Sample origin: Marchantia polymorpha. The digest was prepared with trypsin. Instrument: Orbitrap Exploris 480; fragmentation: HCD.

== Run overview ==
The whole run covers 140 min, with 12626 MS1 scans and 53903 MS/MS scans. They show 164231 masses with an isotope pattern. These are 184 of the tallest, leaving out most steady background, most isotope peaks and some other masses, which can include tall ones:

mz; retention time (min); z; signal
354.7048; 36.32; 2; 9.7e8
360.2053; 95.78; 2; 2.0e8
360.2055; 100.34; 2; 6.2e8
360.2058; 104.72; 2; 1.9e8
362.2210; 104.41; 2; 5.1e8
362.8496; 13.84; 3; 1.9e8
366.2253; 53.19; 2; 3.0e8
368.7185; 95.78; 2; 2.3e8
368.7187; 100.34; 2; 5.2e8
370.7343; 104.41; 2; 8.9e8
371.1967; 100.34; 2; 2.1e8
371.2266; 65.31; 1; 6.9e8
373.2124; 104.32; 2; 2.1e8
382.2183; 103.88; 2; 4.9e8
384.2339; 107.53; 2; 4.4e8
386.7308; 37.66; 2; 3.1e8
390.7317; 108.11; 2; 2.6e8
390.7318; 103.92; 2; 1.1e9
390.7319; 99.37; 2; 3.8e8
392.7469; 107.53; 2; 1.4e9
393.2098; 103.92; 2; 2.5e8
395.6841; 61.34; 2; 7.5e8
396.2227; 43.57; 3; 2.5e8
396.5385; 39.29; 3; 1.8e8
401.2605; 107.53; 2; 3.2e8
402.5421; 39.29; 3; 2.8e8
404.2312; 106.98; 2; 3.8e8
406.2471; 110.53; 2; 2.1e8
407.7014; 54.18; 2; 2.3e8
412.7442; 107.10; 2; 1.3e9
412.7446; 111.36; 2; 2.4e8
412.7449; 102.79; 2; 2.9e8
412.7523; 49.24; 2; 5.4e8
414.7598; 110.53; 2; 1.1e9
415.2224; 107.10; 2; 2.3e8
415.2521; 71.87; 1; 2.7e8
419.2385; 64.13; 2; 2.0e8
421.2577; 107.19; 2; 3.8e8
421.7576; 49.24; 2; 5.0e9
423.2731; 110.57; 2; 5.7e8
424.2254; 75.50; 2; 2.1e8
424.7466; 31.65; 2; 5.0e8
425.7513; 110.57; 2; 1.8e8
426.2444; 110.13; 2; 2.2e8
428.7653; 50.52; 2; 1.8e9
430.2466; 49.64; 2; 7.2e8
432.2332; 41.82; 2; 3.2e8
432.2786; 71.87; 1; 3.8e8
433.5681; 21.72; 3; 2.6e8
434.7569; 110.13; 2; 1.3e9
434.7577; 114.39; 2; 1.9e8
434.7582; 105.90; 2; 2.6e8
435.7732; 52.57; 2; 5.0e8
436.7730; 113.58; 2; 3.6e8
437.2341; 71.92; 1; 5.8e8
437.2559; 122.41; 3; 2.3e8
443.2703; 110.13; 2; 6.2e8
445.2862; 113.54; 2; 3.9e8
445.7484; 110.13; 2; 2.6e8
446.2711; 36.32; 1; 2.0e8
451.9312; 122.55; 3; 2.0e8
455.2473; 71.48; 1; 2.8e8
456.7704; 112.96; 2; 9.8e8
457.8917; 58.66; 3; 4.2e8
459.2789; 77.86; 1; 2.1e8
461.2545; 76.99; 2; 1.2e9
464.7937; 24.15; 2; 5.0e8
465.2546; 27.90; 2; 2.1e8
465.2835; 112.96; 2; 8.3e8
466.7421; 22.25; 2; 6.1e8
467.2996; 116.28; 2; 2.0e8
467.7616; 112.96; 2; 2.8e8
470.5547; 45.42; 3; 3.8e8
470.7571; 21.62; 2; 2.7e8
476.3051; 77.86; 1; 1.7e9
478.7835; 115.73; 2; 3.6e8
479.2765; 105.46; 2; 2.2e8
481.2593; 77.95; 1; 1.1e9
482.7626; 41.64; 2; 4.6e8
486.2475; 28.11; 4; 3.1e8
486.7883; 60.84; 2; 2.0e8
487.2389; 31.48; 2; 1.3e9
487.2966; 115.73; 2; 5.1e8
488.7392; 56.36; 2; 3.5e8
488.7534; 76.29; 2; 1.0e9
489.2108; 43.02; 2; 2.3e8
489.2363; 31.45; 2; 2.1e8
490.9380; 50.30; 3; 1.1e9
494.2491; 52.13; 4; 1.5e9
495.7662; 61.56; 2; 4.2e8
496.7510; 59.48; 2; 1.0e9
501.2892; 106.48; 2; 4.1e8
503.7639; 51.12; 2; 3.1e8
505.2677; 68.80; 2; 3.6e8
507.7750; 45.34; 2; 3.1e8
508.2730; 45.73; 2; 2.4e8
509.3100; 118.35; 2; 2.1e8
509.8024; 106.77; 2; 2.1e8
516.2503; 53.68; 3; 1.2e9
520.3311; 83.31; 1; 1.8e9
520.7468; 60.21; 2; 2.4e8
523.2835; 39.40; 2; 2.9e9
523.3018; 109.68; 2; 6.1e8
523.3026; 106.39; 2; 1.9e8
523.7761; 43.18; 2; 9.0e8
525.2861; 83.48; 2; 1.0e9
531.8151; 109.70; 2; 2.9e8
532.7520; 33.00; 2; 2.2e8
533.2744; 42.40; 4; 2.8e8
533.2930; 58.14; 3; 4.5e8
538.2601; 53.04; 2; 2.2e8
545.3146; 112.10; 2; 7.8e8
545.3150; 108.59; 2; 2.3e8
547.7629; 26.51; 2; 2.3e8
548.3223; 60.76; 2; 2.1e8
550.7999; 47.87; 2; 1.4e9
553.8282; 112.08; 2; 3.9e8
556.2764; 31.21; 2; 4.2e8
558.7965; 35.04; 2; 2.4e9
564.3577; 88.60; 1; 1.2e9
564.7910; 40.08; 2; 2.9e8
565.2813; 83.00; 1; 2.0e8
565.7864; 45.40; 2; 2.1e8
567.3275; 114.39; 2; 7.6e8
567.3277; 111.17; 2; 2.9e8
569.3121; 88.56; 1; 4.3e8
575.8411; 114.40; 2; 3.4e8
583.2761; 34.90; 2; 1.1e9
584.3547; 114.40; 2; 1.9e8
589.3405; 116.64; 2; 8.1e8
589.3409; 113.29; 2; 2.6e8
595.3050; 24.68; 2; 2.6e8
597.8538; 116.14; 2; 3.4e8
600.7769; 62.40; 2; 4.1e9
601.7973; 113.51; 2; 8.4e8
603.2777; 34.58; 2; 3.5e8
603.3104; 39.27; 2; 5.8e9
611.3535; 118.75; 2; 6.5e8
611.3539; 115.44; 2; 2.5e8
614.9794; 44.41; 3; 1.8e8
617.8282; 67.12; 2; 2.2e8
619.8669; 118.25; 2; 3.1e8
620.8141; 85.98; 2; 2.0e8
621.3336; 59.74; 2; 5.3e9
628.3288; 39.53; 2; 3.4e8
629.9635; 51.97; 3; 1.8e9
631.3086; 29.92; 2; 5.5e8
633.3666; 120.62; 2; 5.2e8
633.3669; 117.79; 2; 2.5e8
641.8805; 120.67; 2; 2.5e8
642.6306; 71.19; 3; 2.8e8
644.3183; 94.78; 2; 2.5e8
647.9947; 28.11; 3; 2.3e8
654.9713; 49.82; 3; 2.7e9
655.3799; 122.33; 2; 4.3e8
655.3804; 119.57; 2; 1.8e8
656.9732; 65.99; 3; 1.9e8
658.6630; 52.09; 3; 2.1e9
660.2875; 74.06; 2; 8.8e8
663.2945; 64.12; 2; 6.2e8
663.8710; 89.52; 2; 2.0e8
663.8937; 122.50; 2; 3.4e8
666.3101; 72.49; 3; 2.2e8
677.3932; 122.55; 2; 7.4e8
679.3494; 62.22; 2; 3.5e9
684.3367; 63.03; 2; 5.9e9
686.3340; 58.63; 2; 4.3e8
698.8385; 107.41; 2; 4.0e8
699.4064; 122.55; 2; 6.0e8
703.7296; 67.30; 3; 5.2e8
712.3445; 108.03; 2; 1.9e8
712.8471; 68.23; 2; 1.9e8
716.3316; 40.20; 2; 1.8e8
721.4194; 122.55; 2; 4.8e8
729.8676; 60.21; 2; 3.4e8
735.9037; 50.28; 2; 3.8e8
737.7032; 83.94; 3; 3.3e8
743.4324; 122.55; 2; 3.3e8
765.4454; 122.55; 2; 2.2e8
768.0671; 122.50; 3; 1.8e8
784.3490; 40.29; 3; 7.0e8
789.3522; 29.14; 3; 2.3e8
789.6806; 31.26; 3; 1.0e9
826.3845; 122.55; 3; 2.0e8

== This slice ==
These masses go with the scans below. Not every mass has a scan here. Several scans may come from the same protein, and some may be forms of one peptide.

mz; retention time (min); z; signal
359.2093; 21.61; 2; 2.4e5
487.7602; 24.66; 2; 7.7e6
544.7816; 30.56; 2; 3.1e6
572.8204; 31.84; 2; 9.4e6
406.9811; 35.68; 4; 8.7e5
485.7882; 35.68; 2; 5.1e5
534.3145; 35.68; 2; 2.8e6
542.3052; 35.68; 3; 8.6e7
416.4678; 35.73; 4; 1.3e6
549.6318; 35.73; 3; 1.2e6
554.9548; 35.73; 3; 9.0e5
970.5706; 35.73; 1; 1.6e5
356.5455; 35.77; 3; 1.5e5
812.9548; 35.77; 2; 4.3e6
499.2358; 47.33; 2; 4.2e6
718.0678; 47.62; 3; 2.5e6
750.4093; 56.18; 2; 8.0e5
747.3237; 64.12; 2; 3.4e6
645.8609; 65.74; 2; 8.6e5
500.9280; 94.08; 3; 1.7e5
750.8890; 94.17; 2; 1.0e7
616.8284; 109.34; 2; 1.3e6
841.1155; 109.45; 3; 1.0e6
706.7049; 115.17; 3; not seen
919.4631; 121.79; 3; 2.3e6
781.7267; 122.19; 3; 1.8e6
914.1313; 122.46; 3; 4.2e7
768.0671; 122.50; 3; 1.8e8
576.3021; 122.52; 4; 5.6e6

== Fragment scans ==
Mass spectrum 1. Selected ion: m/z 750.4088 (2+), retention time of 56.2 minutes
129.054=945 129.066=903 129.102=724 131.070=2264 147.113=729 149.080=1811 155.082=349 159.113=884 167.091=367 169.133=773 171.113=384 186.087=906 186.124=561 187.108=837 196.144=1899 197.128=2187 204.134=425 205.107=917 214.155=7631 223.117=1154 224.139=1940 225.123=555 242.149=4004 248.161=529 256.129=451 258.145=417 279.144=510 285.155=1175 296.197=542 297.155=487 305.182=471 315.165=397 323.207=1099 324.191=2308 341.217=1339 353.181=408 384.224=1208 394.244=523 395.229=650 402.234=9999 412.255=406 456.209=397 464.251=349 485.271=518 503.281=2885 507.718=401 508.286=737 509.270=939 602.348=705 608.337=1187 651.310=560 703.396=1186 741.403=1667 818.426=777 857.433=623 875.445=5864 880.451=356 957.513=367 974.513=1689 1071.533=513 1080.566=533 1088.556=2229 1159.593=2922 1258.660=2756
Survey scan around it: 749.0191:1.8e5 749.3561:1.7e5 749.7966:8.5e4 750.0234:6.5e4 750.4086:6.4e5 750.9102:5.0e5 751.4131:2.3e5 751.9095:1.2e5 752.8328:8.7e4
Call: QIVANVGDTVTPGTK, 99%
From: dihydrolipoyllysine-residue succinyltransferase (AXG93_3426s1290, A0A176VF59)
Fragment ions:
mz,ion
147.11,y1 +K
248.16,y2 +T
305.18,y3 +G
402.23,y4 +P
503.28,y5 +T
602.35,y6 +V
703.40,y7 +T
818.43,y8 +D
875.45,y9 +G
974.51,y10 +V
1088.56,y11 +N
1159.59,y12 +A
1258.66,y13 +V
242.15,b2 +QI
341.22,b3 +V
412.26,b4 +A
129.10,y1-H2O
384.22,y4-H2O
485.27,y5-H2O
857.43,y9-H2O
1071.53,y11-NH3
224.14,b2-H2O
225.12,b2-NH3
323.21,b3-H2O
324.19,b3-NH3
394.24,b4-H2O
395.23,b4-NH3
508.29,b5-H2O
509.27,b5-NH3
608.34,b6-NH3
880.45,b9-H2O
1080.57,b11-H2O
214.16,a2
741.40,precursor-H2O^2
155.08,int PG
171.11,int VA
186.09,int AN
256.13,int TPG
285.16,int VAN

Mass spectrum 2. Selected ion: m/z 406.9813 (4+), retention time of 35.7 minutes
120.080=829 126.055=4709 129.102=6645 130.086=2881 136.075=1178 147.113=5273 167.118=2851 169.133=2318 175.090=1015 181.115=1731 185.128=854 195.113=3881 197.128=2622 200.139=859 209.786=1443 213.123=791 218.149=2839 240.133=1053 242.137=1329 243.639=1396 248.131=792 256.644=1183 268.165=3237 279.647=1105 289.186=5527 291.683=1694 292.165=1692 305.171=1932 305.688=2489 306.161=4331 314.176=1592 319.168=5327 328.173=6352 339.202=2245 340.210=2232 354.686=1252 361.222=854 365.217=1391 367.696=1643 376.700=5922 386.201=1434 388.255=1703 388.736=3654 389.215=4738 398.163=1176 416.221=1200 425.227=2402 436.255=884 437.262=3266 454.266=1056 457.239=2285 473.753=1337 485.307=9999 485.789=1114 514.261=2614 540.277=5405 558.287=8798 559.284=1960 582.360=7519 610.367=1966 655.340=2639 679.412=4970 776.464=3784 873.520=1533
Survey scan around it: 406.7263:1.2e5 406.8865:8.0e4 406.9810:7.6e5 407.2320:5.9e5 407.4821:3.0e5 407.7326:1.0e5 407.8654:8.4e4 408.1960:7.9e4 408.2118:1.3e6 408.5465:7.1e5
Call: KQEATPPPPPPPVAAK, 99%
From: dihydrolipoyllysine-residue succinyltransferase (AXG93_3426s1290, A0A176VF59)
Fragment ions:
mz,ion
147.11,y1 +K
218.15,y2 +A
289.19,y3 +A
388.26,y4 +V
485.31,y5 +P
582.36,y6 +P
291.68,y6^2
679.41,y7 +P
340.21,y7^2
776.46,y8 +P
388.74,y8^2
873.52,y9 +P
437.26,y9^2
485.79,y10^2 +P
386.20,b3 +KQE
457.24,b4 +A
558.29,b5 +T
279.65,b5^2
655.34,b6 +P
328.17,b6^2
376.70,b7^2 +P
425.23,b8^2 +P
473.75,b9^2 +P
129.10,y1-H2O
130.09,y1-NH3
200.14,y2-H2O
240.13,b2-NH3
120.08,b2-H2O^2
540.28,b5-H2O
319.17,b6-H2O^2
367.70,b7-H2O^2
416.22,b8-H2O^2
167.12,int PP-CO
169.13,int PV-CO
195.11,int PP
197.13,int PV
268.17,int PVA
292.17,int PPP
339.20,int PVAA
365.22,int PPVA
389.22,int PPPP
436.26,int PPVAA

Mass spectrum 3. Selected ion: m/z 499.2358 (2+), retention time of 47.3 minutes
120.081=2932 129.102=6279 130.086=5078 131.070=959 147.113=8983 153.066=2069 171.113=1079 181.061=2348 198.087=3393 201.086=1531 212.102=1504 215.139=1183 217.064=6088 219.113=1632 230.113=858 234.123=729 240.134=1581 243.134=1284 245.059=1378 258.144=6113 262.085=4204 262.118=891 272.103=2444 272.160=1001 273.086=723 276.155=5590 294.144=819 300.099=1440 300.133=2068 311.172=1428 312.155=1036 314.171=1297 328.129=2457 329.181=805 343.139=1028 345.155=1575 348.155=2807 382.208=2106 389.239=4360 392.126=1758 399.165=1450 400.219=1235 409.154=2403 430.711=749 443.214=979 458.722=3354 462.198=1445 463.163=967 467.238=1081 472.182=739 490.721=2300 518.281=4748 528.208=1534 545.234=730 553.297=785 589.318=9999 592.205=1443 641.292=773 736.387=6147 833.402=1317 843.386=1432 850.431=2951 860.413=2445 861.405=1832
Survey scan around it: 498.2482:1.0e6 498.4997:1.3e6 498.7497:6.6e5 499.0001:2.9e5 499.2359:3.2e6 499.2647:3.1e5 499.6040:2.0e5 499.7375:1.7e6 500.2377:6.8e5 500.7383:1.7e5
Call: M[Oxidation]NFAEIEK, 99%
From: dihydrolipoyllysine-residue succinyltransferase (AXG93_3426s1290, A0A176VF59)
Fragment ions:
mz,ion
147.11,y1 +K
276.16,y2 +E
389.24,y3 +I
518.28,y4 +E
589.32,y5 +A
736.39,y6 +F
850.43,y7 +N
262.09,b2 +M[Oxidation]N
409.15,b3 +F
129.10,y1-H2O
130.09,y1-NH3
258.14,y2-H2O
833.40,y7-NH3
198.09,b2-CH4SO
245.06,b2-NH3
345.16,b3-CH4SO
392.13,b3-NH3
463.16,b4-NH3
545.23,b5-CH4SO
592.21,b5-NH3
467.24,precursor-CH4SO^2
490.72,precursor-NH3^2
201.09,int AE
215.14,int EI-CO
219.11,int FA
234.12,int NF-CO
243.13,int EI
262.12,int NF
314.17,int AEI
348.16,int FAE
443.21,int AEIE
462.20,int NFAE
120.08,Imm-F

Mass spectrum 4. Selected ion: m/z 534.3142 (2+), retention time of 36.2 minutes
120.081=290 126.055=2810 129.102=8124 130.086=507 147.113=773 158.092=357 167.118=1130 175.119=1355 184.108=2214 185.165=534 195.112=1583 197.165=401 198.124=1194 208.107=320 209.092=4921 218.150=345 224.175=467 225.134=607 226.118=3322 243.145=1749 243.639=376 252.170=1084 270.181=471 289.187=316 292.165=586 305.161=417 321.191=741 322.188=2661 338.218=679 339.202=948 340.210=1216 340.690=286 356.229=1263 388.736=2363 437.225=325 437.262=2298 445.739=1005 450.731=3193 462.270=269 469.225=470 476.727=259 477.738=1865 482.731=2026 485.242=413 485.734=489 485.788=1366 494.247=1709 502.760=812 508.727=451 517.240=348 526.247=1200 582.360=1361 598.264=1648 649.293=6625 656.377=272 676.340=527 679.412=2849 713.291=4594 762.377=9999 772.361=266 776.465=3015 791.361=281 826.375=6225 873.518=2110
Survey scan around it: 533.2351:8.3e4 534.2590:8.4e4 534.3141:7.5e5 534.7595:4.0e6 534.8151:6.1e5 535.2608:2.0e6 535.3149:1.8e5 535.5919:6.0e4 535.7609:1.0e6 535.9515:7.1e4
Compared with scan 2, this peptide measures about 557.28 Da lighter. The two peak together, so the shorter may have broken off the longer in the ion source. Recurring here: scan 2's y6, y7, y7^2, y8, y8^2, y9, y9^2 and y10^2.
Call: PPPPPPPVAAK, 99%
From: dihydrolipoyllysine-residue succinyltransferase (AXG93_3426s1290, A0A176VF59)
Fragment ions:
mz,ion
147.11,y1 +K
218.15,y2 +A
289.19,y3 +A
582.36,y6 +PPV
679.41,y7 +P
340.21,y7^2
776.47,y8 +P
388.74,y8^2
873.52,y9 +P
437.26,y9^2
485.79,y10^2 +P
195.11,b2 +PP
292.17,b3 +P
129.10,y1-H2O
130.09,y1-NH3
167.12,a2
339.20,int PVAA
462.27,int PPPVA

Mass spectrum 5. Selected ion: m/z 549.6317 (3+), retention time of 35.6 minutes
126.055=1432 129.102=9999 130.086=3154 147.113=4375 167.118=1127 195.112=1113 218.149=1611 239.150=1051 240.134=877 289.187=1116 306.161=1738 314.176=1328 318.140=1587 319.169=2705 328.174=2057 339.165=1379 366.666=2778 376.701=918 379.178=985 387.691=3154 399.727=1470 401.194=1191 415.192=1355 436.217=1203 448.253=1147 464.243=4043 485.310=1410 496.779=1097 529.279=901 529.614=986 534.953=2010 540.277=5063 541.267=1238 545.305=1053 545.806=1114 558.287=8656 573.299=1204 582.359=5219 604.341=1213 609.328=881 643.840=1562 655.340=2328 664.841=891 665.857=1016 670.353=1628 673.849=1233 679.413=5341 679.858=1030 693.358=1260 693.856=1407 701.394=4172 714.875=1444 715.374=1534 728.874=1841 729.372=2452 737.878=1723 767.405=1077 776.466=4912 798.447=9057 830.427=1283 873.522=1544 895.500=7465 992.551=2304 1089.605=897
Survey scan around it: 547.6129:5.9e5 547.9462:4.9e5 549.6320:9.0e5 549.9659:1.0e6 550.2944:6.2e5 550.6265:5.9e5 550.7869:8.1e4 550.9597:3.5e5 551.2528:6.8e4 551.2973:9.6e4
Call: unassigned

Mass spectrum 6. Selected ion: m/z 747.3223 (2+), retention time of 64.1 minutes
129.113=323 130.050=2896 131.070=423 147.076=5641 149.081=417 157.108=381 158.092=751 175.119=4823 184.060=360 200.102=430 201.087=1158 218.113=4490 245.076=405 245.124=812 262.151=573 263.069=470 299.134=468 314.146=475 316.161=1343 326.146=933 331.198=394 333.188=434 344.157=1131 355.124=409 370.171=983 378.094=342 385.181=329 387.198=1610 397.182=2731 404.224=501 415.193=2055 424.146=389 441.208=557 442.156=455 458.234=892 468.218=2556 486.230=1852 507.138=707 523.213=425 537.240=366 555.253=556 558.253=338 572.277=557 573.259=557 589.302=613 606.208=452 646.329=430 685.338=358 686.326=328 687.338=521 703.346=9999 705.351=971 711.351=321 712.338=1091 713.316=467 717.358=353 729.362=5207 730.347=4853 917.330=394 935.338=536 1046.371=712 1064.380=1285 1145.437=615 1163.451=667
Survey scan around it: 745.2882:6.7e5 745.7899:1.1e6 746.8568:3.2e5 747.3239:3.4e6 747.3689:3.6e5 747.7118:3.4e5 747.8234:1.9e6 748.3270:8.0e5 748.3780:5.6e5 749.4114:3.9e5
Call: QAGDSVDM[Oxidation]DEVIAQ, 99%
From: dihydrolipoyllysine-residue succinyltransferase (AXG93_3426s1290, A0A176VF59)
Fragment ions:
mz,ion
147.08,y1 +Q
218.11,y2 +A
331.20,y3 +I
200.10,b2 +QA
558.25,b6
935.34,b9 +DM[Oxidation]D
1064.38,b10 +E
1163.45,b11 +V
130.05,y1-NH3
201.09,y2-NH3
355.12,b4-NH3
442.16,b5-NH3
917.33,b9-H2O
1046.37,b10-H2O
1145.44,b11-H2O
378.09,int DM[Oxidation]D
507.14,int DM[Oxidation]DE

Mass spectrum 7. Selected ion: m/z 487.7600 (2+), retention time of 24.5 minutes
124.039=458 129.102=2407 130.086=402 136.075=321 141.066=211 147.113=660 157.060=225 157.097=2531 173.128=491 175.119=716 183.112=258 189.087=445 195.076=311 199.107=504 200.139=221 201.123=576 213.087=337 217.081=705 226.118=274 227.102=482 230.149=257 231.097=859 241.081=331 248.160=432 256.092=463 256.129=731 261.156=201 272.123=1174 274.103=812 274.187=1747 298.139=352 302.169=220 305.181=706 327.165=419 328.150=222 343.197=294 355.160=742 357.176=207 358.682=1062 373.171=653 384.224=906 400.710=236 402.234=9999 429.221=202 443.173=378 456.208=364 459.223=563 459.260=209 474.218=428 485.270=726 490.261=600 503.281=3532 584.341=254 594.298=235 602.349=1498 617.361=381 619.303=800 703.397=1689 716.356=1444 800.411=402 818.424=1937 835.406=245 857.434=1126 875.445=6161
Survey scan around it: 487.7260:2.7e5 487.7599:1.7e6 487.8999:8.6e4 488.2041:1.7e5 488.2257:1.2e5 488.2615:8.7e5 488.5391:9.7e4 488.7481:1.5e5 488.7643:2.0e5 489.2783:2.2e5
Compared with scan 1, the neutral mass is about 525.30 Da lighter. Shared peaks include that scan's y2, y3, y4, y5, y6, y7, y8 and y9.
Call: VGDTVTPGTK, 99%
From: dihydrolipoyllysine-residue succinyltransferase (AXG93_3426s1290, A0A176VF59)
Fragment ions:
mz,ion
147.11,y1 +K
248.16,y2 +T
305.18,y3 +G
402.23,y4 +P
503.28,y5 +T
602.35,y6 +V
703.40,y7 +T
818.42,y8 +D
875.45,y9 +G
157.10,b2 +VG
272.12,b3 +D
373.17,b4 +T
130.09,y1-NH3
230.15,y2-H2O
384.22,y4-H2O
485.27,y5-H2O
584.34,y6-H2O
343.20,y7-H2O^2
800.41,y8-H2O
400.71,y8-H2O^2
857.43,y9-H2O
429.22,y9-H2O^2
355.16,b4-H2O
129.10,a2
173.13,int TV-CO
183.11,int TV-H2O
189.09,int DT-CO
199.11,int TP
201.12,int TV
217.08,int DT
256.09,int GDT-H2O
256.13,int TPG
274.10,int GDT
302.17,int TVT
357.18,int TPGT

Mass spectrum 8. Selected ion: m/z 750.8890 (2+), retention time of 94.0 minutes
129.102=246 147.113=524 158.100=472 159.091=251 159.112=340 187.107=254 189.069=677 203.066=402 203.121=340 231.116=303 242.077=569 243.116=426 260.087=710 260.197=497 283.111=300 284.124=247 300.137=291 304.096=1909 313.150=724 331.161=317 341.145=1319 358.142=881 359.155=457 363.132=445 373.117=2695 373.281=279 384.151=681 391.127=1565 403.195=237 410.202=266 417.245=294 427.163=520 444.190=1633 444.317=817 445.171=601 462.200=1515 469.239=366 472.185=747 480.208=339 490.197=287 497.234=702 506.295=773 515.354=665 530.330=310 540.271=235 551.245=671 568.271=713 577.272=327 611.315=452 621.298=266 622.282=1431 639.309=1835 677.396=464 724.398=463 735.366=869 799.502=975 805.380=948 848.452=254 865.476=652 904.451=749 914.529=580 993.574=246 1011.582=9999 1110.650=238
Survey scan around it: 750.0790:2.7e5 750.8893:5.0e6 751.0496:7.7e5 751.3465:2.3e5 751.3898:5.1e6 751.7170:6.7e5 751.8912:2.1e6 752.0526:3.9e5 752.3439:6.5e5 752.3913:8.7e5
Call: MGDSVPDGNLAAILK, 99%
From: dihydrolipoyllysine-residue succinyltransferase (AXG93_3426s1290, A0A176VF59)
Fragment ions:
mz,ion
147.11,y1 +K
260.20,y2 +L
373.28,y3 +I
444.32,y4 +A
515.35,y5 +A
799.50,y8 +GNL
914.53,y9 +D
1011.58,y10 +P
506.30,y10^2
1110.65,y11 +V
189.07,b2 +MG
304.10,b3 +D
391.13,b4 +S
490.20,b5 +V
129.10,y1-H2O
993.57,y10-H2O
373.12,b4-H2O
472.19,b5-H2O
363.13,a4
462.20,a5
159.11,int SV-CO
187.11,int SV
203.07,int DS
242.08,int GDS-H2O
260.09,int GDS
359.16,int GDSV
384.15,int PDGN
497.23,int PDGNL
568.27,int PDGNLA

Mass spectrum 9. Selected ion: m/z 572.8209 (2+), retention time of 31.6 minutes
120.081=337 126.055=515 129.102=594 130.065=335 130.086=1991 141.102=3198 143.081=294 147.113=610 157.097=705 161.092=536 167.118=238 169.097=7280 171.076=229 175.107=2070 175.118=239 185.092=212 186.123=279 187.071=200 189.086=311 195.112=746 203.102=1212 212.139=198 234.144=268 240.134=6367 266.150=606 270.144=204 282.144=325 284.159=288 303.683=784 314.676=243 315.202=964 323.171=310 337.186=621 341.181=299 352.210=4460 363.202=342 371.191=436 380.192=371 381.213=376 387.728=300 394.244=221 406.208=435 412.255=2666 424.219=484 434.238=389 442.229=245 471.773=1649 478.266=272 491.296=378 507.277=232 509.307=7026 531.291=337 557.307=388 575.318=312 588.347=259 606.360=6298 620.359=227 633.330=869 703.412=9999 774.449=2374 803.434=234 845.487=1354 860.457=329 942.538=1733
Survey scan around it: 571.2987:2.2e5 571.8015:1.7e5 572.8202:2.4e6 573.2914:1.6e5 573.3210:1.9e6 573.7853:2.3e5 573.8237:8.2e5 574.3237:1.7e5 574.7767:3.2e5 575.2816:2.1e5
Call: TTPAAPPPPPAK, 99%
From: dihydrolipoyllysine-residue succinyltransferase (AXG93_3426s1290, A0A176VF59)
Fragment ions:
mz,ion
147.11,y1 +K
315.20,y3 +PA
412.26,y4 +P
509.31,y5 +P
606.36,y6 +P
303.68,y6^2
703.41,y7 +P
352.21,y7^2
774.45,y8 +A
387.73,y8^2
845.49,y9 +A
942.54,y10 +P
471.77,y10^2
203.10,b2 +TT
371.19,b4 +PA
442.23,b5 +A
129.10,y1-H2O
130.09,y1-NH3
394.24,y4-H2O
185.09,b2-H2O
282.14,b3-H2O
424.22,b5-H2O
175.11,a2
141.10,int PA-CO
143.08,int AA
167.12,int PP-CO
169.10,int PA
195.11,int PP
240.13,int PAA
266.15,int APP
270.14,int TPA
337.19,int PAAP
341.18,int TPAA
363.20,int APPP
434.24,int PAAPP
531.29,int PAAPPP
557.31,int PPPPPA

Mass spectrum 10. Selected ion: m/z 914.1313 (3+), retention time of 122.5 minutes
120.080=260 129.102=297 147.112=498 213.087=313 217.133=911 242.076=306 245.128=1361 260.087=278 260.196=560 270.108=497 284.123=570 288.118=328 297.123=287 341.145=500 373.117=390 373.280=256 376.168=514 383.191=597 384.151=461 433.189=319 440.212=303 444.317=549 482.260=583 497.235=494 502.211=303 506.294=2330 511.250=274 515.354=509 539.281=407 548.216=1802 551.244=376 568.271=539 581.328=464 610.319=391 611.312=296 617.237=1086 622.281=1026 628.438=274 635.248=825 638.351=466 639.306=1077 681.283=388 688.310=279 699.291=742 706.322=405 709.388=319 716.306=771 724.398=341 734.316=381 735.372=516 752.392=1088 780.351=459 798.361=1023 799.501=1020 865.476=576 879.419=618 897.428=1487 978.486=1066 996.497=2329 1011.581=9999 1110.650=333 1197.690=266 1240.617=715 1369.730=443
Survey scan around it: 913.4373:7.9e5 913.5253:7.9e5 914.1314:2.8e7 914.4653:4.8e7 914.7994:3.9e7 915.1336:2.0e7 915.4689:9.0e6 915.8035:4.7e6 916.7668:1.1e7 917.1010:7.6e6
Against scan 8, this peptide measures about 1239.61 Da heavier. Recurring here: scan 8's y2, y3, y4, y5, y8, y10, y10^2 and y11.
Call: ASEAGPGEVVVPFMGDSVPDGNLAAILK, 99%
From: dihydrolipoyllysine-residue succinyltransferase (AXG93_3426s1290, A0A176VF59)
Fragment ions:
mz,ion
147.11,y1 +K
260.20,y2 +L
373.28,y3 +I
444.32,y4 +A
515.35,y5 +A
628.44,y6 +L
799.50,y8 +GN
1011.58,y10 +PD
506.29,y10^2
1110.65,y11 +V
1197.69,y12 +S
1369.73,y14 +GD
288.12,b3 +ASE
699.29,b8
798.36,b9 +V
897.43,b10 +V
996.50,b11 +V
1240.62,b13 +PF
129.10,y1-H2O
270.11,b3-H2O
341.15,b4-H2O
681.28,b8-H2O
780.35,b9-H2O
879.42,b10-H2O
978.49,b11-H2O
213.09,int PD
217.13,int PF-CO
242.08,int GDS-H2O
245.13,int PF
260.09,int GDS
284.12,int PGE
376.17,int PFM
383.19,int PGEV
384.15,int PDGN
433.19,int PFMG
482.26,int PGEVV
497.24,int PDGNL
548.22,int PFMGD
568.27,int PDGNLA
581.33,int PGEVVV
635.25,int PFMGDS
120.08,Imm-F

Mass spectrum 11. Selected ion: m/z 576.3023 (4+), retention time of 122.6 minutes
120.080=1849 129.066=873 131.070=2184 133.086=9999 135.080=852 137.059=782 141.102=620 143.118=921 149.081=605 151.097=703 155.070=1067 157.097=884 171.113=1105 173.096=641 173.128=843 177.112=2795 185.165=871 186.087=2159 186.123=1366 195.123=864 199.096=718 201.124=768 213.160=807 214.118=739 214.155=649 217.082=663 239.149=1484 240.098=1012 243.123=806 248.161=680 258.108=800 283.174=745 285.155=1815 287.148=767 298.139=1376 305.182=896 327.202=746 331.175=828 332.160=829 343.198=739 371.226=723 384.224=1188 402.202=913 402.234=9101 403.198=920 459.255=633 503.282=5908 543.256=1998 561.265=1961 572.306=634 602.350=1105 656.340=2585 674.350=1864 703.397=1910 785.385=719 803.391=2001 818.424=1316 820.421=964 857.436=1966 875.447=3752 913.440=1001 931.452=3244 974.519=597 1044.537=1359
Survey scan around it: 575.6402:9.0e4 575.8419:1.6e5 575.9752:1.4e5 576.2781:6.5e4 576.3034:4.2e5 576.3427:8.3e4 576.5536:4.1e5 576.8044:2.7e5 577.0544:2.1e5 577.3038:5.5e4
Relative to scan 1, this peptide measures about 802.38 Da heavier. The peaks in common include that scan's y3, y4, y5, y6, y7, y8, y9 and y10. Shifted by that mass: scan 1's b2 to 1044.54 (b10 here).
Call: SPFAGTIEQIVANVGDTVTPGTK, 99%
From: dihydrolipoyllysine-residue succinyltransferase (AXG93_3426s1290, A0A176VF59)
Fragment ions:
mz,ion
248.16,y2 +TK
305.18,y3 +G
402.23,y4 +P
503.28,y5 +T
602.35,y6 +V
703.40,y7 +T
818.42,y8 +D
875.45,y9 +G
974.52,y10 +V
332.16,b3 +SPF
403.20,b4 +A
561.27,b6 +GT
674.35,b7 +I
803.39,b8 +E
931.45,b9 +Q
1044.54,b10 +I
384.22,y4-H2O
343.20,y7-H2O^2
857.44,y9-H2O
543.26,b6-H2O
656.34,b7-H2O
785.39,b8-H2O
913.44,b9-H2O
157.10,a2
129.07,int AG
143.12,int VA-CO
171.11,int VA
173.13,int TV-CO
185.17,int IV-CO
186.09,int AN
186.12,int NV-CO
201.12,int TV
213.16,int IV
214.12,int NV
217.08,int DT
240.10,int EQ-H2O
258.11,int EQ
285.16,int VAN
120.08,Imm-F

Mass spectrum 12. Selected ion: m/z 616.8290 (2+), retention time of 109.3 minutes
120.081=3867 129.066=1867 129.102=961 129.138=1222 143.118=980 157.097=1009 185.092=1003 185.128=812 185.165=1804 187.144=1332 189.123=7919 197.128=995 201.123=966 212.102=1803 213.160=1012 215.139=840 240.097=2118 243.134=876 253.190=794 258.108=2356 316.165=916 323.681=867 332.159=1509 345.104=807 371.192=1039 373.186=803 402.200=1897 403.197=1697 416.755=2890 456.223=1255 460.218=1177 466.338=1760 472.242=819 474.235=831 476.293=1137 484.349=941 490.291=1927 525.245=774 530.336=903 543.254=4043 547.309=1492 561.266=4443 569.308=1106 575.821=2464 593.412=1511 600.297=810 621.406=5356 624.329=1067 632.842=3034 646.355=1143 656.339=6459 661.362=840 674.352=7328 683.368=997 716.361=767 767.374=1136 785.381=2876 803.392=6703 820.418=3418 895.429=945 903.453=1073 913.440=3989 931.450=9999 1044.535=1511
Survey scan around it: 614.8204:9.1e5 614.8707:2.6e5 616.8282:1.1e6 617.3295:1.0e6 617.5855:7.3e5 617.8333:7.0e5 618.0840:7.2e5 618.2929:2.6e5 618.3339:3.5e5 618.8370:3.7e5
Against scan 11, this peptide measures about 1069.54 Da lighter. Shared peaks include scan 11's b3, b4, b6, b7, b8, b9 and b10.
Call: SPFAGTIEQIVA, 99%
From: dihydrolipoyllysine-residue succinyltransferase (AXG93_3426s1290, A0A176VF59)
Fragment ions:
mz,ion
189.12,y2 +VA
185.09,b2 +SP
332.16,b3 +F
403.20,b4 +A
460.22,b5 +G
561.27,b6 +T
674.35,b7 +I
803.39,b8 +E
931.45,b9 +Q
1044.54,b10 +I
543.25,b6-H2O
656.34,b7-H2O
785.38,b8-H2O
913.44,b9-H2O
157.10,a2
646.36,a7
903.45,a9
129.07,int AG
185.17,int IV-CO
187.14,int TI-CO
197.13,int TI-H2O
213.16,int IV
215.14,int TI
240.10,int EQ-H2O
243.13,int IE
258.11,int EQ
316.17,int PFA
371.19,int IEQ
373.19,int PFAG
472.24,int TIEQ
474.24,int PFAGT
120.08,Imm-F

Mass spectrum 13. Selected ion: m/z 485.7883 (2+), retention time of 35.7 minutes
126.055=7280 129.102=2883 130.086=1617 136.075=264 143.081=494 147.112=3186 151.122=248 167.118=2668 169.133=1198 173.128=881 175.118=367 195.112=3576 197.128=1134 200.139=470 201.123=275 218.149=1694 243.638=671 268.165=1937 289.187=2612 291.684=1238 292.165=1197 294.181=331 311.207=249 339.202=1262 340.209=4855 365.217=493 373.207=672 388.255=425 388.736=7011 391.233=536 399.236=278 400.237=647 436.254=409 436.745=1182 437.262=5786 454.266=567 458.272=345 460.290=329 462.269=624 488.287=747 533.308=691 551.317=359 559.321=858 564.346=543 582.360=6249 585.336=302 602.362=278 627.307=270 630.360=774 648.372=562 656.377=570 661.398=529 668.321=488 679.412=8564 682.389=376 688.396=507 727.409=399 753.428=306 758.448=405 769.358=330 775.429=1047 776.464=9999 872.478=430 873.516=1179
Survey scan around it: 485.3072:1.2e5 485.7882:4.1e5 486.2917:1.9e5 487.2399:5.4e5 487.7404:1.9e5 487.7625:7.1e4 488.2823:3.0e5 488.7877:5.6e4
Relative to scan 4, the neutral mass is about 97.05 Da lighter. The two peak together, so the shorter may have broken off the longer in the ion source. Shared peaks include that scan's y3, y6, y7, y7^2, y8, y8^2, y9 and y9^2.
Call: PPPPPPVAAK, 99%
From: dihydrolipoyllysine-residue succinyltransferase (AXG93_3426s1290, A0A176VF59)
Fragment ions:
mz,ion
147.11,y1 +K
218.15,y2 +A
289.19,y3 +A
388.26,y4 +V
582.36,y6 +PP
291.68,y6^2
679.41,y7 +P
340.21,y7^2
776.46,y8 +P
388.74,y8^2
873.52,y9 +P
437.26,y9^2
195.11,b2 +PP
292.17,b3 +P
682.39,b7
753.43,b8 +A
129.10,y1-H2O
130.09,y1-NH3
200.14,y2-H2O
201.12,y2-NH3
167.12,a2
143.08,int AA
169.13,int PV-CO
197.13,int PV
268.17,int PVA
294.18,int PPV
339.20,int PVAA
365.22,int PPVA
391.23,int PPPV
436.25,int PPVAA
462.27,int PPPVA
488.29,int PPPPV
533.31,int PPPVAA
559.32,int PPPPVA
585.34,int PPPPPV

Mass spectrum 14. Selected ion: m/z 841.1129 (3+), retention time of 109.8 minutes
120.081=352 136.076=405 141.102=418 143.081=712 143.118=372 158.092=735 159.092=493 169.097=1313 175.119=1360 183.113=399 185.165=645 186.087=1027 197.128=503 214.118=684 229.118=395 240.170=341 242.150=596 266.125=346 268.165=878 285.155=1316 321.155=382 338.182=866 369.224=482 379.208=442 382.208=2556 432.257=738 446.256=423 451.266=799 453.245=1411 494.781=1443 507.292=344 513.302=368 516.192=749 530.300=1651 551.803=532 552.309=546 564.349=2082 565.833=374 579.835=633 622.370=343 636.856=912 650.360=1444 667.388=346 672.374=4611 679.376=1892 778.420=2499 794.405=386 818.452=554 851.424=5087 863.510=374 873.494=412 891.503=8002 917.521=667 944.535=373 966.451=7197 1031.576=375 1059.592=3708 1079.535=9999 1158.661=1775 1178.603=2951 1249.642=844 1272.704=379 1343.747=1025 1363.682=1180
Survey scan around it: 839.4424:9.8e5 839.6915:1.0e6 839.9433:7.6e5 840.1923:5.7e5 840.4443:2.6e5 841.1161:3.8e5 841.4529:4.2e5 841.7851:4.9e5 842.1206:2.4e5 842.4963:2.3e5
Call: AAVSALHQLPAVNAVIDGDDIIYR, 99%
From: dihydrolipoyllysine-residue succinyltransferase (AXG93_3426s1290, A0A176VF59)
Fragment ions:
mz,ion
175.12,y1 +R
338.18,y2 +Y
451.27,y3 +I
564.35,y4 +I
679.38,y5 +D
794.41,y6 +D
851.42,y7 +G
966.45,y8 +D
1079.54,y9 +I
1178.60,y10 +V
1249.64,y11 +A
1363.68,y12 +N
143.08,b2 +AA
242.15,b3 +V
513.30,b6 +SAL
650.36,b7 +H
778.42,b8 +Q
891.50,b9 +L
446.26,b9^2
494.78,b10^2 +P
1059.59,b11 +A
530.30,b11^2
1158.66,b12 +V
579.84,b12^2
1272.70,b13 +N
636.86,b13^2
1343.75,b14 +A
672.37,b14^2
158.09,y1-NH3
321.16,y2-NH3
382.21,b5-H2O
873.49,b9-H2O
622.37,a7
863.51,a9
141.10,int PA-CO
169.10,int PA
186.09,int NA
214.12,int VN
229.12,int ID
266.13,int HQ
268.17,int PAV
285.16,int AVN
379.21,int LHQ
453.25,int PAVNA
136.08,Imm-Y

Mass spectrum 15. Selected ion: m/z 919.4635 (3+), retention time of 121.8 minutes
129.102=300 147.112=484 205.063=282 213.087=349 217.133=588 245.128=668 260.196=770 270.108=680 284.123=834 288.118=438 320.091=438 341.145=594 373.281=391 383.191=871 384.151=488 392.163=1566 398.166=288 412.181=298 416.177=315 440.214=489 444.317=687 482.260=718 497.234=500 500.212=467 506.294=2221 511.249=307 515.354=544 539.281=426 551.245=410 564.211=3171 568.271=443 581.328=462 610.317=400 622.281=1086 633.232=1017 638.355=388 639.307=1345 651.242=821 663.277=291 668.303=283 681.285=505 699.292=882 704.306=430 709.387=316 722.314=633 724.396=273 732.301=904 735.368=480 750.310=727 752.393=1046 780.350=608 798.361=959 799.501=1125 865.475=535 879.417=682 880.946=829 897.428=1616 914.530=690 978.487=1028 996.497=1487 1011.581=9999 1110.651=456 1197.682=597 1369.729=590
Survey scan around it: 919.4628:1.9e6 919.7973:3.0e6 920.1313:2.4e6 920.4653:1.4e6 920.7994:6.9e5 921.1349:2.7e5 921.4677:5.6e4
Relative to scan 10, the neutral mass is about 16.00 Da heavier. Recurring here: that scan's y4, y5, y8, y10, y10^2, y11, y12 and y14.
Call: ASEAGPGEVVVPFM[Oxidation]GDSVPDGNLAAILK, 95%
From: dihydrolipoyllysine-residue succinyltransferase (AXG93_3426s1290, A0A176VF59)
Fragment ions:
mz,ion
147.11,y1 +K
260.20,y2 +L
373.28,y3 +I
444.32,y4 +A
515.35,y5 +A
799.50,y8 +GNL
914.53,y9 +D
1011.58,y10 +P
506.29,y10^2
1110.65,y11 +V
1197.68,y12 +S
1369.73,y14 +GD
880.95,y17^2 +PFM[Oxidation]
288.12,b3 +ASE
416.18,b5 +AG
699.29,b8 +PGE
798.36,b9 +V
897.43,b10 +V
996.50,b11 +V
129.10,y1-H2O
270.11,b3-H2O
341.15,b4-H2O
398.17,b5-H2O
681.29,b8-H2O
780.35,b9-H2O
879.42,b10-H2O
978.49,b11-H2O
205.06,int M[Oxidation]G
213.09,int PD
217.13,int PF-CO
245.13,int PF
284.12,int PGE
320.09,int M[Oxidation]GD
383.19,int PGEV
384.15,int PDGN
392.16,int PFM[Oxidation]
482.26,int PGEVV
497.23,int PDGNL
564.21,int PFM[Oxidation]GD
568.27,int PDGNLA
581.33,int PGEVVV
651.24,int PFM[Oxidation]GDS

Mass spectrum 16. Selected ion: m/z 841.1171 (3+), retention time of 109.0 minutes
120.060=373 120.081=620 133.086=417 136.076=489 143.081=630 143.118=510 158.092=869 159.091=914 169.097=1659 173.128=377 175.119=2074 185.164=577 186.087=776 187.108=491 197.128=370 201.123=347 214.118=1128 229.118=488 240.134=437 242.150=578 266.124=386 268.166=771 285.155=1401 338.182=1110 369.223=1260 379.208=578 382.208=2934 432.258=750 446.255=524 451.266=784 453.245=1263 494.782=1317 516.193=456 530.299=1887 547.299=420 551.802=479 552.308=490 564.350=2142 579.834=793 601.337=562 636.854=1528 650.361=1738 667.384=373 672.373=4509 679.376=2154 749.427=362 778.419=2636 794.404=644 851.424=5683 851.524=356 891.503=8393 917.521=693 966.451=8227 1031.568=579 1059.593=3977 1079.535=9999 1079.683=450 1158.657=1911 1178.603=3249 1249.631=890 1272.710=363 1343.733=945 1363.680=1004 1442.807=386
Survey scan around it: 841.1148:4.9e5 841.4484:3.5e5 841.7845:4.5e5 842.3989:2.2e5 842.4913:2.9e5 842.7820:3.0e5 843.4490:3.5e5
The same precursor as scan 14. Shared peaks include that scan's y5, y6, y7, y8, y9, y10, y11 and y12.
Call: AAVSALHQLPAVNAVIDGDDIIYR, 99%
From: dihydrolipoyllysine-residue succinyltransferase (AXG93_3426s1290, A0A176VF59)
Fragment ions:
mz,ion
175.12,y1 +R
338.18,y2 +Y
451.27,y3 +I
564.35,y4 +I
679.38,y5 +D
794.40,y6 +D
851.42,y7 +G
966.45,y8 +D
1079.54,y9 +I
1178.60,y10 +V
1249.63,y11 +A
1363.68,y12 +N
143.08,b2 +AA
242.15,b3 +V
650.36,b7
778.42,b8 +Q
891.50,b9 +L
446.26,b9^2
494.78,b10^2 +P
1059.59,b11 +A
530.30,b11^2
1158.66,b12 +V
579.83,b12^2
1272.71,b13 +N
636.85,b13^2
1343.73,b14 +A
672.37,b14^2
1442.81,b15 +V
158.09,y1-NH3
382.21,b5-H2O
169.10,int PA
186.09,int NA
187.11,int VS
201.12,int ID-CO
214.12,int VN
229.12,int ID
266.12,int HQ
268.17,int PAV
285.16,int AVN
379.21,int LHQ
453.25,int PAVNA
136.08,Imm-Y

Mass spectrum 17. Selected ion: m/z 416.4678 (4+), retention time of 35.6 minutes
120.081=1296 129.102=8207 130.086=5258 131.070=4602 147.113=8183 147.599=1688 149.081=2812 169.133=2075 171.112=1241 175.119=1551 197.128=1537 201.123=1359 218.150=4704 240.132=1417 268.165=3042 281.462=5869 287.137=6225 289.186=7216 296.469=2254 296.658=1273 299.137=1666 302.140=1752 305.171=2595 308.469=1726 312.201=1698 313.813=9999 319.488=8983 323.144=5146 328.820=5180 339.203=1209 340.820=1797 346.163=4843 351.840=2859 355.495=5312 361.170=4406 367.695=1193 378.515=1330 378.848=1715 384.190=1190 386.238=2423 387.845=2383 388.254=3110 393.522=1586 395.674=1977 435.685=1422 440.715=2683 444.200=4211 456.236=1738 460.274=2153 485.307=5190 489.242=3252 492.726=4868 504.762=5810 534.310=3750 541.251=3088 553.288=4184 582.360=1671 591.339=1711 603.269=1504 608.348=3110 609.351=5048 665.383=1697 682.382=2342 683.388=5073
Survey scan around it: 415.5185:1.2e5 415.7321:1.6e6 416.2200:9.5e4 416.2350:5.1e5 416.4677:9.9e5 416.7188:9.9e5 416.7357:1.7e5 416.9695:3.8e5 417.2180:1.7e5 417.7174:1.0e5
Against scan 2, the neutral mass is about 37.95 Da heavier. Recurring here: that scan's y1, y2, y3, y4, y5 and y6. Shifted by that mass, divided by the ion's charge: scan 2's b7^2 to 395.67, b8^2 to 444.20, b9^2 to 492.73.
Call: KQEATPPPPPPPVAAK, carrying a calcium ion in place of two protons (+37.947 Da) at an undetermined site, 90%
From: dihydrolipoyllysine-residue succinyltransferase (AXG93_3426s1290, A0A176VF59)
Fragment ions:
mz,ion
147.11,y1 +K
218.15,y2 +A
289.19,y3 +A
388.25,y4 +V
485.31,y5 +P
582.36,y6 +P
534.31,y11^2
395.67,b7^2
444.20,b8^2 +P
492.73,b9^2 +P
541.25,b10^2 +P
129.10,y1-H2O
130.09,y1-NH3
201.12,y2-NH3
240.13,b2-NH3
120.08,b2-H2O^2
435.69,b8-NH3^2
268.17,int PVA
339.20,int PVAA

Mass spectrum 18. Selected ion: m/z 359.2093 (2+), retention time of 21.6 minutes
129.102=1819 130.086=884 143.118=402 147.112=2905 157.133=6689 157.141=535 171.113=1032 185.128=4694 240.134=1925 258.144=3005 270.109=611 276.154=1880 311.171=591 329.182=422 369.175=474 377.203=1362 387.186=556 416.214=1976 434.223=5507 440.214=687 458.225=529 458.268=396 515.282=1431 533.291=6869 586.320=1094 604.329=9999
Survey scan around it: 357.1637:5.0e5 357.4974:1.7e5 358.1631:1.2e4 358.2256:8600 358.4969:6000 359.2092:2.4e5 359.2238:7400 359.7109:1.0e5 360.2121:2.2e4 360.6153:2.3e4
Call: IAVGTEK, 99%
From: dihydrolipoyllysine-residue succinyltransferase (AXG93_3426s1290, A0A176VF59)
Fragment ions:
mz,ion
147.11,y1 +K
276.15,y2 +E
377.20,y3 +T
434.22,y4 +G
533.29,y5 +V
604.33,y6 +A
185.13,b2 +IA
129.10,y1-H2O
130.09,y1-NH3
258.14,y2-H2O
416.21,y4-H2O
515.28,y5-H2O
586.32,y6-H2O
157.13,a2
143.12,int AV-CO
171.11,int AV
329.18,int AVGT
387.19,int VGTE

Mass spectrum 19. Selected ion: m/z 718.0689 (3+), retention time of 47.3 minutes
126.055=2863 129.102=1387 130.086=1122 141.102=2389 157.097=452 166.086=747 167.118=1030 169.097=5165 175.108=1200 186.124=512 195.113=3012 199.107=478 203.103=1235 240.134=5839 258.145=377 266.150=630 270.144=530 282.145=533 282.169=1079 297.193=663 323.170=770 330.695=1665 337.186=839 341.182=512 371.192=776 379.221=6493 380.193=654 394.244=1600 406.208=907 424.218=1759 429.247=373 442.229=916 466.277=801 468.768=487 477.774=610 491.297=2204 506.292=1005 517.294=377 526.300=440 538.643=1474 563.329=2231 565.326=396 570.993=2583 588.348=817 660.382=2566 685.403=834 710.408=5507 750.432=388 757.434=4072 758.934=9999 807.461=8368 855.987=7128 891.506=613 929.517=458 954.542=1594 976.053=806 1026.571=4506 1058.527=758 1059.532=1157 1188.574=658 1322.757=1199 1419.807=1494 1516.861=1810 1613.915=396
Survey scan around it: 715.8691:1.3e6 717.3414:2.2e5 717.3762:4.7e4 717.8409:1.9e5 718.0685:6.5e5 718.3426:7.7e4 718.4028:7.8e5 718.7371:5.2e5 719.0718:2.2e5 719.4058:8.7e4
Against scan 9, this peptide measures about 1007.56 Da heavier. Shared peaks include scan 9's b2, b4 and b5. Moved by the same mass, divided by the ion's charge: that scan's y3 to 1322.76 (y13 here), y4 to 1419.81 (y14 here), y5 to 1516.86 (y15 here), y6 to 1613.92 (y16 here), y6^2 to 807.46 (y16^2 here).
Call: TTPAAPPPPPAKPATPPPPPPR, 99%
From: dihydrolipoyllysine-residue succinyltransferase (AXG93_3426s1290, A0A176VF59)
Fragment ions:
mz,ion
466.28,y4
563.33,y5 +P
282.17,y5^2
660.38,y6 +P
330.70,y6^2
757.43,y7 +P
379.22,y7^2
929.52,y9 +AT
1026.57,y10 +P
1322.76,y13 +PAK
1419.81,y14 +P
710.41,y14^2
1516.86,y15 +P
758.93,y15^2
1613.92,y16 +P
807.46,y16^2
855.99,y17^2 +P
891.51,y18^2 +A
203.10,b2 +TT
371.19,b4 +PA
442.23,b5 +A
282.15,b3-H2O
424.22,b5-H2O
175.11,a2
141.10,int PA-CO
167.12,int PP-CO
169.10,int PA
195.11,int PP
199.11,int TP
240.13,int PAA
266.15,int APP
270.14,int TPA
297.19,int PAK
337.19,int PAAP
341.18,int TPAA
394.24,int PPAK
491.30,int PPPAK
588.35,int PPPPAK

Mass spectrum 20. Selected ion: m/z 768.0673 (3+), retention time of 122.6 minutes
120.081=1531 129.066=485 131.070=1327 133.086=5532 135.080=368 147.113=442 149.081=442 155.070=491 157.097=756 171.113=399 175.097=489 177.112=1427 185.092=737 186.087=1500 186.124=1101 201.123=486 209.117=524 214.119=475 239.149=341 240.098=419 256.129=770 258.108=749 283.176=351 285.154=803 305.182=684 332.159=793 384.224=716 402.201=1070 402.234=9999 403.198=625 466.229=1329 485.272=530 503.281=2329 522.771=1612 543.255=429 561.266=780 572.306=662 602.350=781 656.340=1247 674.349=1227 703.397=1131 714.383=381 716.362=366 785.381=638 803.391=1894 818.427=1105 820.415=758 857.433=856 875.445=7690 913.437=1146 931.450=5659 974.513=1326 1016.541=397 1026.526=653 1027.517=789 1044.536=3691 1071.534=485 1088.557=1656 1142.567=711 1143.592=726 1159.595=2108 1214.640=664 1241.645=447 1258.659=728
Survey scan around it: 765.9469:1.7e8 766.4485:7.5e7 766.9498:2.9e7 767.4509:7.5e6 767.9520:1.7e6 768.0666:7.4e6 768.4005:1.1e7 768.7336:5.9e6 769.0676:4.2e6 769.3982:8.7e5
Same neutral mass as scan 11, in a different charge state and at about the same time. The peaks in common include scan 11's y3, y4, y5, y6, y7, y8, y9 and y10.
Call: SPFAGTIEQIVANVGDTVTPGTK, 95%
From: dihydrolipoyllysine-residue succinyltransferase (AXG93_3426s1290, A0A176VF59)
Fragment ions:
mz,ion
147.11,y1 +K
305.18,y3 +GT
402.23,y4 +P
503.28,y5 +T
602.35,y6 +V
703.40,y7 +T
818.43,y8 +D
875.45,y9 +G
974.51,y10 +V
1088.56,y11 +N
1159.60,y12 +A
1258.66,y13 +V
185.09,b2 +SP
332.16,b3 +F
403.20,b4 +A
561.27,b6 +GT
674.35,b7 +I
803.39,b8 +E
931.45,b9 +Q
1044.54,b10 +I
1143.59,b11 +V
1214.64,b12 +A
384.22,y4-H2O
485.27,y5-H2O
857.43,y9-H2O
1071.53,y11-NH3
1142.57,y12-NH3
1241.65,y13-NH3
543.26,b6-H2O
656.34,b7-H2O
785.38,b8-H2O
913.44,b9-H2O
1026.53,b10-H2O
1027.52,b10-NH3
157.10,a2
1016.54,a10
129.07,int AG
171.11,int VA
186.09,int AN
186.12,int NV-CO
201.12,int TV
214.12,int NV
240.10,int EQ-H2O
256.13,int TPG
258.11,int EQ
285.15,int VAN
120.08,Imm-F

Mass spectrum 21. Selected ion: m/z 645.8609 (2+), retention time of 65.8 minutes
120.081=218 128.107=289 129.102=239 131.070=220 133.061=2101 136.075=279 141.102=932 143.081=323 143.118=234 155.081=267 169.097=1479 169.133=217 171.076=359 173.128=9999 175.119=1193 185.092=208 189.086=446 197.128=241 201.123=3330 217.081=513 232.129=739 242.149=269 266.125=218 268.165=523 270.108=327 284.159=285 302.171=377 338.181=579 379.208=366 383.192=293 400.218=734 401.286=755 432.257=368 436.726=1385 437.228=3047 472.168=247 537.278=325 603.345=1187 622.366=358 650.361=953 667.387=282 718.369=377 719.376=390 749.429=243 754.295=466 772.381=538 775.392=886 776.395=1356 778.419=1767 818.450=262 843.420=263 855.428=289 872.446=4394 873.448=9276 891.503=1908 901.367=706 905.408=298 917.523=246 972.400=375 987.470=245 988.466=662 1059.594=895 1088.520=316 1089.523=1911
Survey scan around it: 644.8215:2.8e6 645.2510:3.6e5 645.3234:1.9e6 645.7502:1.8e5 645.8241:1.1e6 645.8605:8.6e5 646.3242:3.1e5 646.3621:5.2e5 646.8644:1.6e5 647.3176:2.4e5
Compared with scan 14, the neutral mass is about 1230.61 Da lighter. Shared peaks include scan 14's b2, b3, b7, b8, b9 and b11.
Call: AAVSALHQLPAVN, 95%
From: dihydrolipoyllysine-residue succinyltransferase (AXG93_3426s1290, A0A176VF59)
Fragment ions:
mz,ion
133.06,y1 +N
232.13,y2 +V
143.08,b2 +AA
242.15,b3 +V
400.22,b5 +SA
650.36,b7 +LH
778.42,b8 +Q
891.50,b9 +L
1059.59,b11 +PA
383.19,y4-NH3
622.37,a7

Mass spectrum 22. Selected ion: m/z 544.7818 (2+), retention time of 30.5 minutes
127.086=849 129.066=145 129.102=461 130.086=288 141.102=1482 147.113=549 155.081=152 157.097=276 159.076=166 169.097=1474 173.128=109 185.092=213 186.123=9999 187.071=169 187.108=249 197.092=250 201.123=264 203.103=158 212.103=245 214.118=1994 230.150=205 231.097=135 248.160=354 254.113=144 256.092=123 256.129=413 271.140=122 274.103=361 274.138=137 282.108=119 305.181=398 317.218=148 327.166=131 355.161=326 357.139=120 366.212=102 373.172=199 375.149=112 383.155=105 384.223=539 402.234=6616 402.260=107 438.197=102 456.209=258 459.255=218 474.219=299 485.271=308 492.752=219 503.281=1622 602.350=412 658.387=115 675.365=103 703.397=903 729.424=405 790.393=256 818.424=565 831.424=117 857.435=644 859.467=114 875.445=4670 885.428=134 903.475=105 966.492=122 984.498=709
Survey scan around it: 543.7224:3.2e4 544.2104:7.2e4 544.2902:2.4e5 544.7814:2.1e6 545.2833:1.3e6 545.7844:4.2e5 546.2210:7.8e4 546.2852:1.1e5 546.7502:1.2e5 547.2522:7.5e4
Compared with scan 7, this peptide measures about 114.04 Da heavier. Recurring here: scan 7's y2, y3, y4, y5, y6, y7, y8 and y9. Moved by the same mass: that scan's b2 to 271.14 (b3 here).
Call: NVGDTVTPGTK, 99%
From: dihydrolipoyllysine-residue succinyltransferase (AXG93_3426s1290, A0A176VF59)
Fragment ions:
mz,ion
147.11,y1 +K
248.16,y2 +T
305.18,y3 +G
402.23,y4 +P
503.28,y5 +T
602.35,y6 +V
703.40,y7 +T
818.42,y8 +D
875.45,y9 +G
214.12,b2 +NV
271.14,b3 +G
129.10,y1-H2O
130.09,y1-NH3
230.15,y2-H2O
384.22,y4-H2O
485.27,y5-H2O
857.44,y9-H2O
197.09,b2-NH3
254.11,b3-NH3
186.12,a2
127.09,int PG-CO
155.08,int PG
157.10,int VG
159.08,int GT
173.13,int TV-CO
201.12,int TV
256.09,int GDT-H2O
256.13,int TPG
274.10,int GDT
373.17,int VGDT

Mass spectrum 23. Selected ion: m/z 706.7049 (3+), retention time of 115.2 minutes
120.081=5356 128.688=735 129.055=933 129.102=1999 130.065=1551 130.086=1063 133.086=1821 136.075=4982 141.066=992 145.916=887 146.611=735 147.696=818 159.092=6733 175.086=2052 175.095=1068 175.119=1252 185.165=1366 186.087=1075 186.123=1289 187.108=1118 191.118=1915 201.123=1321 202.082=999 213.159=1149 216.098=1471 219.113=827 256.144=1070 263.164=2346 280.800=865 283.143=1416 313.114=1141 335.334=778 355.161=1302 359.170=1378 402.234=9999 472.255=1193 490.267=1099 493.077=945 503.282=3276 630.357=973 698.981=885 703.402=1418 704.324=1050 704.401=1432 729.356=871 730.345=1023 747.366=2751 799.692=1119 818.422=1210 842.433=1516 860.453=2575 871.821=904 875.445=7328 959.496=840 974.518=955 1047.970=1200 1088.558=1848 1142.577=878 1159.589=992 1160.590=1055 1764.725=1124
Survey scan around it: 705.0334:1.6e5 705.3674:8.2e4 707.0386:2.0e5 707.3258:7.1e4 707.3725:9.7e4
Compared with scan 20, the neutral mass is about 184.09 Da lighter. Recurring here: scan 20's y4, y5, y7, y8, y9, y10, y11 and y12. Moved by the same mass: that scan's b4 to 219.11 (b2 here), b7 to 490.27 (b5 here), b9 to 747.37 (b7 here), b10 to 860.45 (b8 here).
Call: FAGTIEQIVANVGDTVTPGTK, 99%
From: dihydrolipoyllysine-residue succinyltransferase (AXG93_3426s1290, A0A176VF59)
Fragment ions:
mz,ion
402.23,y4
503.28,y5 +T
703.40,y7 +TV
818.42,y8 +D
875.45,y9 +G
974.52,y10 +V
1088.56,y11 +N
1159.59,y12 +A
219.11,b2 +FA
490.27,b5 +GTI
747.37,b7 +EQ
860.45,b8 +I
129.10,y1-H2O
130.09,y1-NH3
1142.58,y12-NH3
359.17,b4-H2O
472.26,b5-H2O
729.36,b7-H2O
730.35,b7-NH3
842.43,b8-H2O
191.12,a2
185.17,int IV-CO
186.09,int AN
201.12,int TV
213.16,int IV
120.08,Imm-F
1160.59,y12 M+1

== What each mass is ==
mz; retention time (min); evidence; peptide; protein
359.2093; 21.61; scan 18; IAVGTEK; dihydrolipoyllysine-residue succinyltransferase (A0A176VF59)
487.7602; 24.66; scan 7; VGDTVTPGTK; dihydrolipoyllysine-residue succinyltransferase (A0A176VF59)
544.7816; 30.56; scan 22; NVGDTVTPGTK; dihydrolipoyllysine-residue succinyltransferase (A0A176VF59)
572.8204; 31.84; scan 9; TTPAAPPPPPAK; dihydrolipoyllysine-residue succinyltransferase (A0A176VF59)
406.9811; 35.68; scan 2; KQEATPPPPPPPVAAK; dihydrolipoyllysine-residue succinyltransferase (A0A176VF59)
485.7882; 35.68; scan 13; PPPPPPVAAK; dihydrolipoyllysine-residue succinyltransferase (A0A176VF59)
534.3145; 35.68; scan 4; PPPPPPPVAAK; dihydrolipoyllysine-residue succinyltransferase (A0A176VF59)
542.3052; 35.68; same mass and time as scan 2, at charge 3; KQEATPPPPPPPVAAK; dihydrolipoyllysine-residue succinyltransferase (A0A176VF59)
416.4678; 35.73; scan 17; KQEATPPPPPPPVAAK plus a calcium ion in place of two protons (+37.947 Da), site not determined; dihydrolipoyllysine-residue succinyltransferase (A0A176VF59)
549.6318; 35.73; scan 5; unlabelled; -
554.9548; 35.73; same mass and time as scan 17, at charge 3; KQEATPPPPPPPVAAK, carrying a calcium ion in place of two protons (+37.947 Da) at an undetermined site; dihydrolipoyllysine-residue succinyltransferase (A0A176VF59)
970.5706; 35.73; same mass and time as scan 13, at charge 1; PPPPPPVAAK; dihydrolipoyllysine-residue succinyltransferase (A0A176VF59)
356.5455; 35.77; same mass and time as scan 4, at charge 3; PPPPPPPVAAK; dihydrolipoyllysine-residue succinyltransferase (A0A176VF59)
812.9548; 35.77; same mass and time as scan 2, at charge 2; KQEATPPPPPPPVAAK; dihydrolipoyllysine-residue succinyltransferase (A0A176VF59)
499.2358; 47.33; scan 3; M[Oxidation]NFAEIEK; dihydrolipoyllysine-residue succinyltransferase (A0A176VF59)
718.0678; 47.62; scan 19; TTPAAPPPPPAKPATPPPPPPR; dihydrolipoyllysine-residue succinyltransferase (A0A176VF59)
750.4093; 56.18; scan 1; QIVANVGDTVTPGTK; dihydrolipoyllysine-residue succinyltransferase (A0A176VF59)
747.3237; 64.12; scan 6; QAGDSVDM[Oxidation]DEVIAQ; dihydrolipoyllysine-residue succinyltransferase (A0A176VF59)
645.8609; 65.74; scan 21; AAVSALHQLPAVN; dihydrolipoyllysine-residue succinyltransferase (A0A176VF59)
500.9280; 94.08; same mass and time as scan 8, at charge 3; MGDSVPDGNLAAILK; dihydrolipoyllysine-residue succinyltransferase (A0A176VF59)
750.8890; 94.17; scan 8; MGDSVPDGNLAAILK; dihydrolipoyllysine-residue succinyltransferase (A0A176VF59)
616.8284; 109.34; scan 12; SPFAGTIEQIVA; dihydrolipoyllysine-residue succinyltransferase (A0A176VF59)
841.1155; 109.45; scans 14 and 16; AAVSALHQLPAVNAVIDGDDIIYR; dihydrolipoyllysine-residue succinyltransferase (A0A176VF59)
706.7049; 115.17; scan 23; FAGTIEQIVANVGDTVTPGTK; dihydrolipoyllysine-residue succinyltransferase (A0A176VF59)
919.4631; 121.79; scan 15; ASEAGPGEVVVPFM[Oxidation]GDSVPDGNLAAILK; dihydrolipoyllysine-residue succinyltransferase (A0A176VF59)
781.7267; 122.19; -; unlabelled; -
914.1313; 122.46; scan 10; ASEAGPGEVVVPFMGDSVPDGNLAAILK; dihydrolipoyllysine-residue succinyltransferase (A0A176VF59)
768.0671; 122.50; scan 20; SPFAGTIEQIVANVGDTVTPGTK; dihydrolipoyllysine-residue succinyltransferase (A0A176VF59)
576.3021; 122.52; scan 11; SPFAGTIEQIVANVGDTVTPGTK; dihydrolipoyllysine-residue succinyltransferase (A0A176VF59)

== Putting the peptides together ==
- Scans 1, 2, 3, 4, 6, 7, 8, 9, 10, 11, 12, 13, 14, 15, 16, 17, 18, 19, 20, 21, 22 and 23: 18 peptides of dihydrolipoyllysine-residue succinyltransferase (AXG93_3426s1290, A0A176VF59). These scans cover residues 92-133, 145-167, 185-222, 304-327, 334-340 and 353-360 of its 468 residues.